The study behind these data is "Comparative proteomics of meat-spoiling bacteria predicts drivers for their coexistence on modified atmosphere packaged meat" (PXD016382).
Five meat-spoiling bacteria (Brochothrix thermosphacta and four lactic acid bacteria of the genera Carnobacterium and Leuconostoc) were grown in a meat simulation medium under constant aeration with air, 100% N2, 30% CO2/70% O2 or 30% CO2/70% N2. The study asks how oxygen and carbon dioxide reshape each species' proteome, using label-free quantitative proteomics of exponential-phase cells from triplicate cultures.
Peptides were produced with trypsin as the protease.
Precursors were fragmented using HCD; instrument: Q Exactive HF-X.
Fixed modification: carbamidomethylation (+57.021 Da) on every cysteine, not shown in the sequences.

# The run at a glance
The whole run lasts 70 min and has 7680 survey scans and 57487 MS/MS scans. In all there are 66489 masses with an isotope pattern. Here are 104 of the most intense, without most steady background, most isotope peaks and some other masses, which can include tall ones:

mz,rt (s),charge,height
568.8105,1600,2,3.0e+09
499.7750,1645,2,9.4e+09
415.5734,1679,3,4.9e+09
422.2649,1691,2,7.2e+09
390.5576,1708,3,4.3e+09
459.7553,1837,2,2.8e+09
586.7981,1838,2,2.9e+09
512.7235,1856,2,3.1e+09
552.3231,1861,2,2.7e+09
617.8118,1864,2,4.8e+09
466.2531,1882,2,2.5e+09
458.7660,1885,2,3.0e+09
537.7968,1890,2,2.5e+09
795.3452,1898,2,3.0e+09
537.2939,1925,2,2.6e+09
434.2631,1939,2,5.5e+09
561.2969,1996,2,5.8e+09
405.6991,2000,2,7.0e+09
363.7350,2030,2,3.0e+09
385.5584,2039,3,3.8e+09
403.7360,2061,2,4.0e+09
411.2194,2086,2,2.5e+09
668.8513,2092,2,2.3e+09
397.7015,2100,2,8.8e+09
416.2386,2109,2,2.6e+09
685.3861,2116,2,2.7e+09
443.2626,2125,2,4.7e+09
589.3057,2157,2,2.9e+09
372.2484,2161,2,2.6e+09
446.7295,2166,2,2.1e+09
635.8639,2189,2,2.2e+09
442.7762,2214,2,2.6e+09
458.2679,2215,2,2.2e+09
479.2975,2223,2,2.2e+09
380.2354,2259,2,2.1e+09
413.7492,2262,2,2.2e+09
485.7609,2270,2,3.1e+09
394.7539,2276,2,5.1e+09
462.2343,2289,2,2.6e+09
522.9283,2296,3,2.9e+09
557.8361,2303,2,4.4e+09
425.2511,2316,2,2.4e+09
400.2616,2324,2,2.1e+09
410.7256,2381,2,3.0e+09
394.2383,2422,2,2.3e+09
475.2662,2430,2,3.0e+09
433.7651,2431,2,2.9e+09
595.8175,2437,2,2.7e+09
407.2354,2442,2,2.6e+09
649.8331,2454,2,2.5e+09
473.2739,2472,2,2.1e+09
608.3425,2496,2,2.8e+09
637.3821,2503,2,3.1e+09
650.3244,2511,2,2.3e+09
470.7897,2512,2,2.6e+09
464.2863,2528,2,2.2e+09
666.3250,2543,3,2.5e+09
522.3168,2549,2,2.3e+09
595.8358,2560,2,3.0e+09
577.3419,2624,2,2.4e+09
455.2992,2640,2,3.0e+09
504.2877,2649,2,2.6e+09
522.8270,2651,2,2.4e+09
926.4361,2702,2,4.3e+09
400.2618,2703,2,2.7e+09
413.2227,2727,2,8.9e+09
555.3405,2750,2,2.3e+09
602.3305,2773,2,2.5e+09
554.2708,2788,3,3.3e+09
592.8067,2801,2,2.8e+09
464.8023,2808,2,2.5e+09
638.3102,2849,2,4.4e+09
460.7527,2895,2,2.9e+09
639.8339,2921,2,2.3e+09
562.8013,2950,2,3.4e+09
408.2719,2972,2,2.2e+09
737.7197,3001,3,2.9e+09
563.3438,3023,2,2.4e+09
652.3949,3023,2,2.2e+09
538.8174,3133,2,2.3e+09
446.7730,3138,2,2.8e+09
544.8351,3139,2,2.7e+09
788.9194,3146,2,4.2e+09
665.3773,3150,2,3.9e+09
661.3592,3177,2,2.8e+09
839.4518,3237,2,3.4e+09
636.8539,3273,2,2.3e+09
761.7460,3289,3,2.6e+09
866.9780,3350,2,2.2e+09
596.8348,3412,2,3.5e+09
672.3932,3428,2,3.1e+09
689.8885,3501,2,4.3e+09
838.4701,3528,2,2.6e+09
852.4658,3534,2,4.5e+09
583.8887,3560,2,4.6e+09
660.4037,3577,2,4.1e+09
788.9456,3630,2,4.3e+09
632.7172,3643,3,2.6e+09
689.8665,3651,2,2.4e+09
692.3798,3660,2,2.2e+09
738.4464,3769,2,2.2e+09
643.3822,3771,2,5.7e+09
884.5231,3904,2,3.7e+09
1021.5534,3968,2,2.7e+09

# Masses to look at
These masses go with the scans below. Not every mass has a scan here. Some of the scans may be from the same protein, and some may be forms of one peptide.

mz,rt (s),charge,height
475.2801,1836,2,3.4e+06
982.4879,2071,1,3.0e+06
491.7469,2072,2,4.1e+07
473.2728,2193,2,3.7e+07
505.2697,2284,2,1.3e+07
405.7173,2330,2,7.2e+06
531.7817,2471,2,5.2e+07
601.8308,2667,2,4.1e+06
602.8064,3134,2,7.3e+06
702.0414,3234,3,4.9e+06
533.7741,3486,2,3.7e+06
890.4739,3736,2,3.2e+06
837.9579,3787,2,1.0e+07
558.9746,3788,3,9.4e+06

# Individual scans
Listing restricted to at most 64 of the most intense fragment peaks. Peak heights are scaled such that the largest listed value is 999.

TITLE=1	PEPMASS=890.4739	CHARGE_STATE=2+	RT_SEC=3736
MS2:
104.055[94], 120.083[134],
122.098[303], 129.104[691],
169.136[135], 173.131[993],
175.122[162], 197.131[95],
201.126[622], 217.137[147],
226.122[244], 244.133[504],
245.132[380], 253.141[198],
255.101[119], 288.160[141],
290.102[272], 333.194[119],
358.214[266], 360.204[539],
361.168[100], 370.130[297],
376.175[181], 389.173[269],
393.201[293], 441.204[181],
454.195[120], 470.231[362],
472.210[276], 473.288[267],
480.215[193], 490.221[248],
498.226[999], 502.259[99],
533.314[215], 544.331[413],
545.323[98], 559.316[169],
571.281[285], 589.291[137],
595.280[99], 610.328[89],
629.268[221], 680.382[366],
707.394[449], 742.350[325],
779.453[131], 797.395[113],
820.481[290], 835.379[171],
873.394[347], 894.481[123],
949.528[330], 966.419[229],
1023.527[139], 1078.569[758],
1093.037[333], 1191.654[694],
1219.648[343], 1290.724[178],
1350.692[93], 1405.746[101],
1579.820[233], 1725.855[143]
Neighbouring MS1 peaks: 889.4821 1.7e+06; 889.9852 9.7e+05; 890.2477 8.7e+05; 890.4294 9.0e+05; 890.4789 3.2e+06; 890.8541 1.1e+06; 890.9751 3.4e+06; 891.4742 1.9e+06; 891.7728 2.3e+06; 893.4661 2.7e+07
Candidate sequences: {"TVSSDVIEELYALGQR": "99%"}
From: Pyridoxal phosphate homeostasis protein (BTBSAS_30107, A0A1D2LWJ8)
Labelled peaks:
- 173.131: a2
- 1078.569: y9
- 1191.654: y10
- 201.126: b2
- 360.204: y3
- 707.394: y6
- 544.331: y5
- 949.528: y8
- 820.481: y7
- 571.281: b6-H2O
- 472.210: b5-H2O
- 290.102: int SSD
- 389.173: int VSSD
- 473.288: y4
- 490.221: b5
- 1579.820: y14
- 1290.724: y11
- 175.122: y1
- 288.160: b3
- 589.291: b6
- 1405.746: y12

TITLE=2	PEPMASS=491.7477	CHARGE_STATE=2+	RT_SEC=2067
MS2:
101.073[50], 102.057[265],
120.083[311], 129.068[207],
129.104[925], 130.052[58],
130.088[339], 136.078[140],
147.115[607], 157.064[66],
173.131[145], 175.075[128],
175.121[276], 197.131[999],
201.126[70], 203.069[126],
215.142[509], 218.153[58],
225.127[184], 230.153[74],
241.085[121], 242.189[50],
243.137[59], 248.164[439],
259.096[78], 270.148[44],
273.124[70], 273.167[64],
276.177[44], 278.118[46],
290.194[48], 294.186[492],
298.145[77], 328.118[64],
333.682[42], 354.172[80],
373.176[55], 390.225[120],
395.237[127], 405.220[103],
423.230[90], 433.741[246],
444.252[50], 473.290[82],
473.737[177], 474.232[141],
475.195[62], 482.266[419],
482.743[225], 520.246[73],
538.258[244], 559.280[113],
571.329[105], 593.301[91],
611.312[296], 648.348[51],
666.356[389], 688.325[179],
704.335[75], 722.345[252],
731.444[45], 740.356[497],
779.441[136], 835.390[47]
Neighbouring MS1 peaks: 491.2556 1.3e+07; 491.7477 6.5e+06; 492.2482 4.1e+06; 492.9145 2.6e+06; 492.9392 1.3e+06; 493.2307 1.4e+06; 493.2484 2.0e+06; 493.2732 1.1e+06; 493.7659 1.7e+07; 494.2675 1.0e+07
Candidate sequences: {"EIEESFTK": "99%"}
From: UPF0637 protein CNY62_02315 (CNY62_02315, A0A1D2LTP5)
Labelled peaks:
- 129.104: y1-H2O
- 147.115: y1
- 215.142: a2
- 740.356: y6
- 248.164: y2
- 482.266: y4
- 130.088: y1-NH3
- 120.083: immonium F
- 611.312: y5
- 102.057: a1
- 722.345: y6-H2O
- 482.743: p-H2O++
- 225.127: b2-H2O
- 395.237: y3
- 241.085: int EE-H2O
- 593.301: y5-H2O
- 354.172: b3-H2O
- 259.096: int EE
- 230.153: y2-H2O
- 243.137: b2

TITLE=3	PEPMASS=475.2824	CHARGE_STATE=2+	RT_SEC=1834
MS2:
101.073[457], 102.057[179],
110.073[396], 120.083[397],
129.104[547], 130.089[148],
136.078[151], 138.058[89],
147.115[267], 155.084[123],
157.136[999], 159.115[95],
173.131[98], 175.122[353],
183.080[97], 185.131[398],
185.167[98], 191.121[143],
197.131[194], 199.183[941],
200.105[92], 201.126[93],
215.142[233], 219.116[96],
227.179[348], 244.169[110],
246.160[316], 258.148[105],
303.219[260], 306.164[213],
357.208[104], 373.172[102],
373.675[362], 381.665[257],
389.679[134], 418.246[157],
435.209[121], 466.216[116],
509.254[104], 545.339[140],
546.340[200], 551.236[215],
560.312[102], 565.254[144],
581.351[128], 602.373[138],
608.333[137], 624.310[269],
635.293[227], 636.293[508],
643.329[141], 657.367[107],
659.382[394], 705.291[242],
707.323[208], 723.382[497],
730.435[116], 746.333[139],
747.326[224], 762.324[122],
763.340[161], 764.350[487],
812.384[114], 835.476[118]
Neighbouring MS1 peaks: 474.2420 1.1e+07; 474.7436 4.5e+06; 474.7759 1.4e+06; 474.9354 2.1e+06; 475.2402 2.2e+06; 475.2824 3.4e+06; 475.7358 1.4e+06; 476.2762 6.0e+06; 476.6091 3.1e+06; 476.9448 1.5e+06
Candidate sequences: {"FKETPLSK": "40%", "another sequence or form": "60%"}
From: Oxygen-insensitive NADPH nitroreductase (nfsA, A0AAW9JWX4, Carnobacterium maltaromaticum), if the peptide is right
Labelled peaks:
- 120.083: immonium F
- 147.115: y1
- 130.089: y1-NH3
- 545.339: y5

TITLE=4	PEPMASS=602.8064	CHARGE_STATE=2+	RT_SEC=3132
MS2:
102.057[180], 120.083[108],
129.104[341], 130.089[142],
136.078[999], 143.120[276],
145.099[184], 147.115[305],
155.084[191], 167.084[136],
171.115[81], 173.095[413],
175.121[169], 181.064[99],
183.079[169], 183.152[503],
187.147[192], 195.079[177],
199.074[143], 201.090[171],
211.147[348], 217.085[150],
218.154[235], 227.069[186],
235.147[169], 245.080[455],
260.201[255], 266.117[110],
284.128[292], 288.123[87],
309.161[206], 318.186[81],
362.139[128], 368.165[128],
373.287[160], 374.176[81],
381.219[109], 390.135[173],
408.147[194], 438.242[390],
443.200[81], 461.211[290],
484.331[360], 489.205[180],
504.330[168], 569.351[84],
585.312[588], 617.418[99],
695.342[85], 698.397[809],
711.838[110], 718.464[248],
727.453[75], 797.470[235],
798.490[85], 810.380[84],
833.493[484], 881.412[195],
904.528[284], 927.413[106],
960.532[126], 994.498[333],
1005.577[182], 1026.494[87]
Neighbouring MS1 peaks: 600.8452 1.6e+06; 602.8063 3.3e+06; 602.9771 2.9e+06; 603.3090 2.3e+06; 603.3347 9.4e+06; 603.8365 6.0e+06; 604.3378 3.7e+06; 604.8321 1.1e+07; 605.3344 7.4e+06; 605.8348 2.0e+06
Candidate sequences: {"EDYVLFGYAK": "99%"}
From: ABC transporter permease (appB, A0A1D2LCJ2)
Labelled peaks:
- 136.078: immonium Y
- 698.397: y6
- 585.312: y5
- 245.080: b2
- 438.242: y4
- 129.104: y1-H2O
- 147.115: y1
- 218.154: y2
- 797.470: y7
- 408.147: b3
- 227.069: b2-H2O
- 489.205: b4-H2O
- 102.057: a1
- 390.135: b3-H2O
- 217.085: a2
- 130.089: y1-NH3
- 368.165: int FGY
- 960.532: y8
- 381.219: y3
- 120.083: immonium F
- 318.186: int LFG
Apparently also in the isolation window: EATADTLMILK, 2+, precursor 603.34. Ions: b2 201.090, y2 260.201, y3 373.287, y4 504.330, y5 617.418, y6 718.464, y7 833.493, y8 904.528, y9 1005.577

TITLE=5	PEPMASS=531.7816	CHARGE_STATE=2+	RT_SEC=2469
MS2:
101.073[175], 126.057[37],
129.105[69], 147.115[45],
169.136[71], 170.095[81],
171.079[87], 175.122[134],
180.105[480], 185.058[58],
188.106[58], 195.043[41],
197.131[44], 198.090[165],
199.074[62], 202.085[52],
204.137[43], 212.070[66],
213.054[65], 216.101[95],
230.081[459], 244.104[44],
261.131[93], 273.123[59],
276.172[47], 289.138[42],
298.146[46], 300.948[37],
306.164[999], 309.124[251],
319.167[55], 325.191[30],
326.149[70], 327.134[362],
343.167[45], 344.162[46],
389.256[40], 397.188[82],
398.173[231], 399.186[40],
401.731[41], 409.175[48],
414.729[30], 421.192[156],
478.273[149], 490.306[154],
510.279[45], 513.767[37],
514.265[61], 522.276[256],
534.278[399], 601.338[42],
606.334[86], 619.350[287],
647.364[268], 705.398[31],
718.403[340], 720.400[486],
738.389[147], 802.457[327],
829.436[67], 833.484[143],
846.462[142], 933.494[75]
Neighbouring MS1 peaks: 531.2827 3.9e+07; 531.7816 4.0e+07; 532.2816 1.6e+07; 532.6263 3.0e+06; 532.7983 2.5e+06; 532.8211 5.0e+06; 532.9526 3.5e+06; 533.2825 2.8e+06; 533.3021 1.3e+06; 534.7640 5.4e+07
Candidate sequences: {"DNLTETLTR": "99%"}
From: UPF0637 protein CNY62_02315 (CNY62_02315, A0A1D2LTP5)
Labelled peaks:
- 720.400: y6
- 230.081: b2
- 619.350: y5
- 490.306: y4
- 833.484: y7
- 175.122: y1
- 212.070: b2-H2O
- 213.054: b2-NH3
- 202.085: a2
- 276.172: y2
- 343.167: b3
- 601.338: y5-H2O
- 389.256: y3
Apparently also in the isolation window: QSQAILDMR, 2+, precursor 531.28. Ions: b2 216.101, y2 306.164, b3 344.162, y3 421.192, y4 534.278, y5 647.364, y6 718.403, y7 846.462, y8 933.494

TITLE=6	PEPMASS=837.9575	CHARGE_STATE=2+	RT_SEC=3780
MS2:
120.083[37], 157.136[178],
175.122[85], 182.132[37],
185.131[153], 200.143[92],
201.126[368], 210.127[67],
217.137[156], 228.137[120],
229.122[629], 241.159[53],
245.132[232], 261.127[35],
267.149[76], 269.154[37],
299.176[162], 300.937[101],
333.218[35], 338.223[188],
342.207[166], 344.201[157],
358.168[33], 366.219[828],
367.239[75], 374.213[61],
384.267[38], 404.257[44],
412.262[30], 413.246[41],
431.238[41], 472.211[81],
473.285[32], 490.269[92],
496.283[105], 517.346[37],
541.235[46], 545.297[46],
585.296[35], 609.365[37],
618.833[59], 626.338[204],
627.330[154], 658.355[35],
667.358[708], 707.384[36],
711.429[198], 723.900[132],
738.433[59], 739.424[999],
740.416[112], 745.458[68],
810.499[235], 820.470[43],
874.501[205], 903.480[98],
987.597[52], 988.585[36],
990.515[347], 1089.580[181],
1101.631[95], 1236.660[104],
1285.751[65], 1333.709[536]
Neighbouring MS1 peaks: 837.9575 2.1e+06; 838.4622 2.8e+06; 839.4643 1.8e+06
Candidate sequences: {"DILPFVSYIHSLDR": "99%"}
From: Pyridoxal phosphate homeostasis protein (BTBSAS_30107, A0A1D2LWJ8)
Labelled peaks:
- 667.358: y11++
- 229.122: b2
- 1333.709: y11
- 201.126: a2
- 990.515: y8
- 245.132: int PF
- 1089.580: y9
- 342.207: b3
- 344.201: int PFV
- 217.137: int PF-CO
- 627.330: y5
- 723.900: y12++
- 740.416: y6
- 1236.660: y10
- 903.480: y7
- 490.269: y4
- 175.122: y1
- 618.833: y10++
- 545.297: y9++
- 431.238: int PFVS
- 120.083: immonium F
- 707.384: int PFVSYI
- 658.355: y11-H2O++

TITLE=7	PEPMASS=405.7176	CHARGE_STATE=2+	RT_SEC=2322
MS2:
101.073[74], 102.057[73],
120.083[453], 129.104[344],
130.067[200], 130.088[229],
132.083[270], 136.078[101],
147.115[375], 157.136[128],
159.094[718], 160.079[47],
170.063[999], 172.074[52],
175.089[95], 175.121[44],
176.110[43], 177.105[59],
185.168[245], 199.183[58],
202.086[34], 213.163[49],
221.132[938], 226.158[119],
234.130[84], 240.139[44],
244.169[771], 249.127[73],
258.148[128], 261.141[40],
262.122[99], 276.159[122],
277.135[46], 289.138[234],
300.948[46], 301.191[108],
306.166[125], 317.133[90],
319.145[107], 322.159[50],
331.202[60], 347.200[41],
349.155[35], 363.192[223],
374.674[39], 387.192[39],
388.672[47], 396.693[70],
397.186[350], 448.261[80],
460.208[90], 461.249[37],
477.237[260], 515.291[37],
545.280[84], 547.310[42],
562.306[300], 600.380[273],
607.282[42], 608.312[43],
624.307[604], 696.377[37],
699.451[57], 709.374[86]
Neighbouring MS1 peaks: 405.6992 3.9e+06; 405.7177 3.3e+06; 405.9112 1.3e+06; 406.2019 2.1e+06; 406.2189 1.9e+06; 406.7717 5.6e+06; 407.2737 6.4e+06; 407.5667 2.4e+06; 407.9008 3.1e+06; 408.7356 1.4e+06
Candidate sequences: {"TFNGFPK": "99%"}
From: UPF0637 protein CNY62_02315 (CNY62_02315, A0A1D2LTP5)
Labelled peaks:
- 221.132: a2
- 244.169: y2
- 120.083: immonium F
- 147.115: y1
- 129.104: y1-H2O
- 562.306: y5
- 130.088: y1-NH3
- 226.158: y2-H2O
- 319.145: int FNG
- 709.374: y6
- 545.280: y5-NH3
- 448.261: y4
- 249.127: b2

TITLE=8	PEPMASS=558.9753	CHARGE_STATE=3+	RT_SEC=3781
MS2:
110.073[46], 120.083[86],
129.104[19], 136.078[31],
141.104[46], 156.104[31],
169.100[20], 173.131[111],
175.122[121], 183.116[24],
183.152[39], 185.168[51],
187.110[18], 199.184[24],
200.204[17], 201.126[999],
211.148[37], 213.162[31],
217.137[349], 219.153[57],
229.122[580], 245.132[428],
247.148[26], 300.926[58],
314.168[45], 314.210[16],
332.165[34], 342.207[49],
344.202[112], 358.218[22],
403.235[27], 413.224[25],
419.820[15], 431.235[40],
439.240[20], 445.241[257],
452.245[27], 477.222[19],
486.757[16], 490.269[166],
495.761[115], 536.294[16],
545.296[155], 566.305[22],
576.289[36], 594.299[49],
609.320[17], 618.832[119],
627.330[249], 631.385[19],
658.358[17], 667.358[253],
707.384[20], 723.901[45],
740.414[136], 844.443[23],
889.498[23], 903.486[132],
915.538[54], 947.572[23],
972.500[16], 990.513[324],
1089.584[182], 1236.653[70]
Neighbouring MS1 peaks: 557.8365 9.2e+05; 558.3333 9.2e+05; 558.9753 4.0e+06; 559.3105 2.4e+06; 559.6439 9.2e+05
Same neutral mass as scan 6, in a different charge state and at about the same time. Shared peaks include scan 6's y7, y8, y9, y9++, y10, y10++, y11++ and y12++.
Candidate sequences: {"DILPFVSYIHSLDR": "99%"}
From: Pyridoxal phosphate homeostasis protein (BTBSAS_30107, A0A1D2LWJ8)
Labelled peaks:
- 201.126: a2
- 229.122: b2
- 245.132: int PF
- 217.137: int PF-CO
- 990.513: y8
- 445.241: y11+++
- 667.358: y11++
- 627.330: y5
- 1089.584: y9
- 490.269: y4
- 545.296: y9++
- 740.414: y6
- 903.486: y7
- 175.122: y1
- 618.832: y10++
- 495.761: y8++
- 344.202: int PFV
- 120.083: immonium F
- 1236.653: y10
- 219.153: int FV-CO
- 342.207: b3
- 594.299: int PFVSY
- 110.073: immonium H
- 314.168: y5++
- 723.901: y12++
- 431.235: int PFVS
- 183.152: int LP-CO
- 211.148: int LP
- 136.078: immonium Y
- 452.245: y7++
- 403.235: y3
- 247.148: int FV
- 358.218: int LPF
- 169.100: int VS-H2O
- 707.384: int PFVSYI
- 187.110: int VS
- 609.320: y5-H2O
- 658.358: y11-H2O++
- 486.757: y8-H2O++
- 972.500: y8-H2O
- 536.294: y9-H2O++
- 314.210: a3

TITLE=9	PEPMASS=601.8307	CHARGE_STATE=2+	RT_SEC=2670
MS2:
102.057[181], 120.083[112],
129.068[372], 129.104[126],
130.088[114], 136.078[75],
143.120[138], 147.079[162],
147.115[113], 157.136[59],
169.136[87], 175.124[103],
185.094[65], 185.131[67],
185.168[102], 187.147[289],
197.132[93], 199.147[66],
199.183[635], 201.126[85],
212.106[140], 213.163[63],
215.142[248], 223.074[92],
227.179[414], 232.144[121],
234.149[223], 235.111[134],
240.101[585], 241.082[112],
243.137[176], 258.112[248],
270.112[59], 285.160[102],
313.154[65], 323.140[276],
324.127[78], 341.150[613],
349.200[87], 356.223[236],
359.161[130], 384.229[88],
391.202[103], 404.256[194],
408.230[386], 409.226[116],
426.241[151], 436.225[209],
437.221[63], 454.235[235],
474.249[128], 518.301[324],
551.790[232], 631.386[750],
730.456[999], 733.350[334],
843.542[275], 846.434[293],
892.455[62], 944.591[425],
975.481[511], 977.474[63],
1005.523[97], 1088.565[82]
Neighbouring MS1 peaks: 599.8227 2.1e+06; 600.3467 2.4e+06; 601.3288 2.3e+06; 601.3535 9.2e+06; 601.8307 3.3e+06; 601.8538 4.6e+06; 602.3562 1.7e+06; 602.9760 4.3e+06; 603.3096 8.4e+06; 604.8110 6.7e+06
Candidate sequences: {"ILELMQNNAR isolated at M+1": "99%"}
From: Lrp/AsnC family transcriptional regulator (CNY62_11590, A0A1D2L906)
Labelled peaks:
- 199.183: a2
- 975.481: y8
- 227.179: b2
- 733.350: y6
- 846.434: y7
- 356.223: b3
- 102.057: immonium E
- 474.249: y4
- 175.124: y1
- 1088.565: y9

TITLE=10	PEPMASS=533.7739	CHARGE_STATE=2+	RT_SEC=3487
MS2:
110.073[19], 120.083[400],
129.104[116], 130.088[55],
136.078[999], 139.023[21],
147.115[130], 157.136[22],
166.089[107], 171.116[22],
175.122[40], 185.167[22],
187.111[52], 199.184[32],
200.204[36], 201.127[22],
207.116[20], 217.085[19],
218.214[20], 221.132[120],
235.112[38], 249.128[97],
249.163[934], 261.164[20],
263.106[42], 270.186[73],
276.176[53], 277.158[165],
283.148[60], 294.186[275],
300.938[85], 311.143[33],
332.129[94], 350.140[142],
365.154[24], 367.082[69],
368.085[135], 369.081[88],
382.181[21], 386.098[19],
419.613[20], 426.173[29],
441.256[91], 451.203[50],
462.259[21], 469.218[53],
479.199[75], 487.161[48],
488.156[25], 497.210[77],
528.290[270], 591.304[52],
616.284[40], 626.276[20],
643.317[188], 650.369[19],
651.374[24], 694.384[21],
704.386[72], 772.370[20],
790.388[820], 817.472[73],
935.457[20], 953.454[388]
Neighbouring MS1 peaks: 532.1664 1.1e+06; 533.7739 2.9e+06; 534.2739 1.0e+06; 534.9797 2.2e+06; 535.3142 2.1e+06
Candidate sequences: {"IYFDSFFK": "99%"}
From: Uncharacterized protein (CNY62_01375, A0A1D2KSW1)
Labelled peaks:
- 136.078: immonium Y
- 249.163: a2
- 790.388: y6
- 120.083: immonium F
- 953.454: y7
- 294.186: y2
- 528.290: y4
- 643.317: y5
- 277.158: b2
- 350.140: int FDS
- 147.115: y1
- 129.104: y1-H2O
- 332.129: int FDS-H2O
- 441.256: y3
- 497.210: int FDSF
- 283.148: int YF-CO
- 130.088: y1-NH3
- 276.176: y2-H2O
- 263.106: int FD
- 235.112: int SF
- 311.143: int YF
- 426.173: int YFD
- 382.181: int SFF
- 207.116: int SF-CO
- 772.370: y6-H2O

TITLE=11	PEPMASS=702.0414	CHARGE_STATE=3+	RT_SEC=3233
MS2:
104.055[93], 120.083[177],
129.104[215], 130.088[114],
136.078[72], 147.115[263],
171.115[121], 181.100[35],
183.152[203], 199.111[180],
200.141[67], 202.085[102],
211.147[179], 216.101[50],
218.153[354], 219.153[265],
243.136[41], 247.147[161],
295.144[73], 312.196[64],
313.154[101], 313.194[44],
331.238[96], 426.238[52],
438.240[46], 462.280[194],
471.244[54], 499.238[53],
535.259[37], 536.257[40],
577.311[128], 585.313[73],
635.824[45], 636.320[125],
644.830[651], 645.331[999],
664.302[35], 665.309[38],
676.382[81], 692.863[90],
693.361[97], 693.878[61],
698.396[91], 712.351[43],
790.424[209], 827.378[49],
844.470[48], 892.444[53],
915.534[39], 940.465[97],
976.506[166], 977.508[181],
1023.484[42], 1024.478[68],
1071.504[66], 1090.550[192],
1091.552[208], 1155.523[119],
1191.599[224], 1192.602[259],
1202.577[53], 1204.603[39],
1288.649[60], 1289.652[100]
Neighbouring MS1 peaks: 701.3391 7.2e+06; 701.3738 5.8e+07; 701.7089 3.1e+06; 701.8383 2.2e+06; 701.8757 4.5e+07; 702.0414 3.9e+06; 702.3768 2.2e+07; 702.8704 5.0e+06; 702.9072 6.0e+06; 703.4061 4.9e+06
Candidate sequences: {"SNTINQLKEDYVLFGYAK isolated at M+1": "85%", "another sequence or form": "15%"}
From: ABC transporter permease (appB, A0A1D2LCJ2)
Labelled peaks:
- 218.153: y2
- 147.115: y1
- 129.104: y1-H2O
- 120.083: immonium F
- 130.088: y1-NH3
- 202.085: b2
- 698.396: y6
- 585.313: y5
- 136.078: immonium Y
- 200.141: y2-H2O
- 438.240: y4
- 1204.603: y10

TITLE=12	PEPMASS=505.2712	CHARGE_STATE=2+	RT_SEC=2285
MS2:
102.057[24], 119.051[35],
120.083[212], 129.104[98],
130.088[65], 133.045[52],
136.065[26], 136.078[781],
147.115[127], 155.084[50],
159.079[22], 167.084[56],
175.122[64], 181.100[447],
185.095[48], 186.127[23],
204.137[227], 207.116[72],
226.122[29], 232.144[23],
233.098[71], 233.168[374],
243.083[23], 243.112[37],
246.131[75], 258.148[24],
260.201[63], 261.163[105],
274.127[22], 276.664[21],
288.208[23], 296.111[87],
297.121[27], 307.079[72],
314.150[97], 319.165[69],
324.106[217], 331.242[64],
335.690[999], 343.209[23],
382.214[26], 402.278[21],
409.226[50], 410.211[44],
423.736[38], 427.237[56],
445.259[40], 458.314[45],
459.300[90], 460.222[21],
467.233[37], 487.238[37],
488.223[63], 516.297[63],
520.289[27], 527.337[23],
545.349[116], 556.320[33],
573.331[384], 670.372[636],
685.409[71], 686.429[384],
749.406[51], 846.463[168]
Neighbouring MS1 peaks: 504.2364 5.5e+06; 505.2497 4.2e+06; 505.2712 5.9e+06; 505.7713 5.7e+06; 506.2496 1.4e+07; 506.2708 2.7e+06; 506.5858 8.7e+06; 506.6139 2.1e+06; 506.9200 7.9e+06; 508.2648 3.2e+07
Candidate sequences: {"YCINGAALK": "90%"}
From: Peptide methionine sulfoxide reductase MsrB (msrB, A0A1D2L049)
Labelled peaks:
- 136.078: immonium Y
- 686.429: y7
- 324.106: b2
- 846.463: y8
- 147.115: y1
- 129.104: y1-H2O
- 314.150: int NGAA
- 459.300: y5
- 296.111: a2
- 130.088: y1-NH3
- 331.242: y3
- 260.201: y2
- 133.045: immonium C(cam)
- 423.736: y8++
- 243.112: int NGA
- 556.320: y6-NH3
- 402.278: y4

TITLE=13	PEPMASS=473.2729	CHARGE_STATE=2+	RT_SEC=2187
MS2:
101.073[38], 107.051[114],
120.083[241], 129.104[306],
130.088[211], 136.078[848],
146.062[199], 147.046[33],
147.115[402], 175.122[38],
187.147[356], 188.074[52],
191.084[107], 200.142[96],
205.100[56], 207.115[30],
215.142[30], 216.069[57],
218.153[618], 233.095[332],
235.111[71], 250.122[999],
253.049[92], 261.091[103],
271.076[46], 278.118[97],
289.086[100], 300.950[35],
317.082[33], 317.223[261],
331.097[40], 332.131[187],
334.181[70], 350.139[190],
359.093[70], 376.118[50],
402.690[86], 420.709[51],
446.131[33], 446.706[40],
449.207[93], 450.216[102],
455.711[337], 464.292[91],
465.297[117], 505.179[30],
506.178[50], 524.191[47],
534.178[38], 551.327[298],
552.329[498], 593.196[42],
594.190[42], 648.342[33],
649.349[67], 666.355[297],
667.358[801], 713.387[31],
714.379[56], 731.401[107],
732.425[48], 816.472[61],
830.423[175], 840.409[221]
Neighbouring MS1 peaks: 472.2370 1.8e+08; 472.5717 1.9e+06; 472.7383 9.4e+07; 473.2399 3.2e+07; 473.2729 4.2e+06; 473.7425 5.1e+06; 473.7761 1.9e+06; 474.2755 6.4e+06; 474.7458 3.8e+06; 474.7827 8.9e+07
Candidate sequences: {"TIQEDVIK": "70%", "another sequence or form": "30%"}
From: Pyridoxal phosphate homeostasis protein (BTBSAS_30107, A0A1D2LWJ8), if the peptide is right
Labelled peaks:
- 147.115: y1
- 187.147: a2
- 130.088: y1-NH3
- 731.401: y6
- 714.379: y6-NH3
- 713.387: y6-H2O
- 215.142: b2

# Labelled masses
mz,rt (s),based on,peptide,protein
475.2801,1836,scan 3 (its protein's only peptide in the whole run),FKETPLSK (only a guess),"nfsA, if the peptide is right (rests on one peptide)"
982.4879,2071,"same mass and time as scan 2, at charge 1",EIEESFTK,UPF0637 protein CNY62_02315 (A0A1D2LTP5)
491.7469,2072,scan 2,EIEESFTK,UPF0637 protein CNY62_02315 (A0A1D2LTP5)
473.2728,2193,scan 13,TIQEDVIK (uncertain),"Pyridoxal phosphate homeostasis protein (A0A1D2LWJ8), if the peptide is right"
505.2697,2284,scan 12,YCINGAALK,msrB
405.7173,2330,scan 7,TFNGFPK,UPF0637 protein CNY62_02315 (A0A1D2LTP5)
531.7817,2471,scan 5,DNLTETLTR,UPF0637 protein CNY62_02315 (A0A1D2LTP5)
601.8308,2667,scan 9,ILELMQNNAR isolated at M+1,Lrp/AsnC family transcriptional regulator (A0A1D2L906)
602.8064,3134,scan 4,EDYVLFGYAK,appB
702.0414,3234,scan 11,SNTINQLKEDYVLFGYAK isolated at M+1,appB
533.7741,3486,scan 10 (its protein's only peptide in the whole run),IYFDSFFK,Uncharacterized protein (A0A1D2KSW1) (rests on one peptide)
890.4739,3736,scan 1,TVSSDVIEELYALGQR,Pyridoxal phosphate homeostasis protein (A0A1D2LWJ8)
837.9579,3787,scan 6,DILPFVSYIHSLDR,Pyridoxal phosphate homeostasis protein (A0A1D2LWJ8)
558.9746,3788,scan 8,DILPFVSYIHSLDR,Pyridoxal phosphate homeostasis protein (A0A1D2LWJ8)

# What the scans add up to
- Scans 1, 6 and 8: 2 peptides of Pyridoxal phosphate homeostasis protein (BTBSAS_30107, A0A1D2LWJ8). These scans cover residues 33-48 and 87-100 of its 224 residues. Scan 13 may belong here too.
- Scans 2, 5 and 7: 3 peptides of UPF0637 protein CNY62_02315 (CNY62_02315, A0A1D2LTP5). These scans cover residues 2-8, 148-156 and 187-194 of its 205 residues.
- Scans 4 and 11: 2 peptides of ABC transporter permease (appB, A0A1D2LCJ2). These scans cover residues 203-220 of its 316 residues.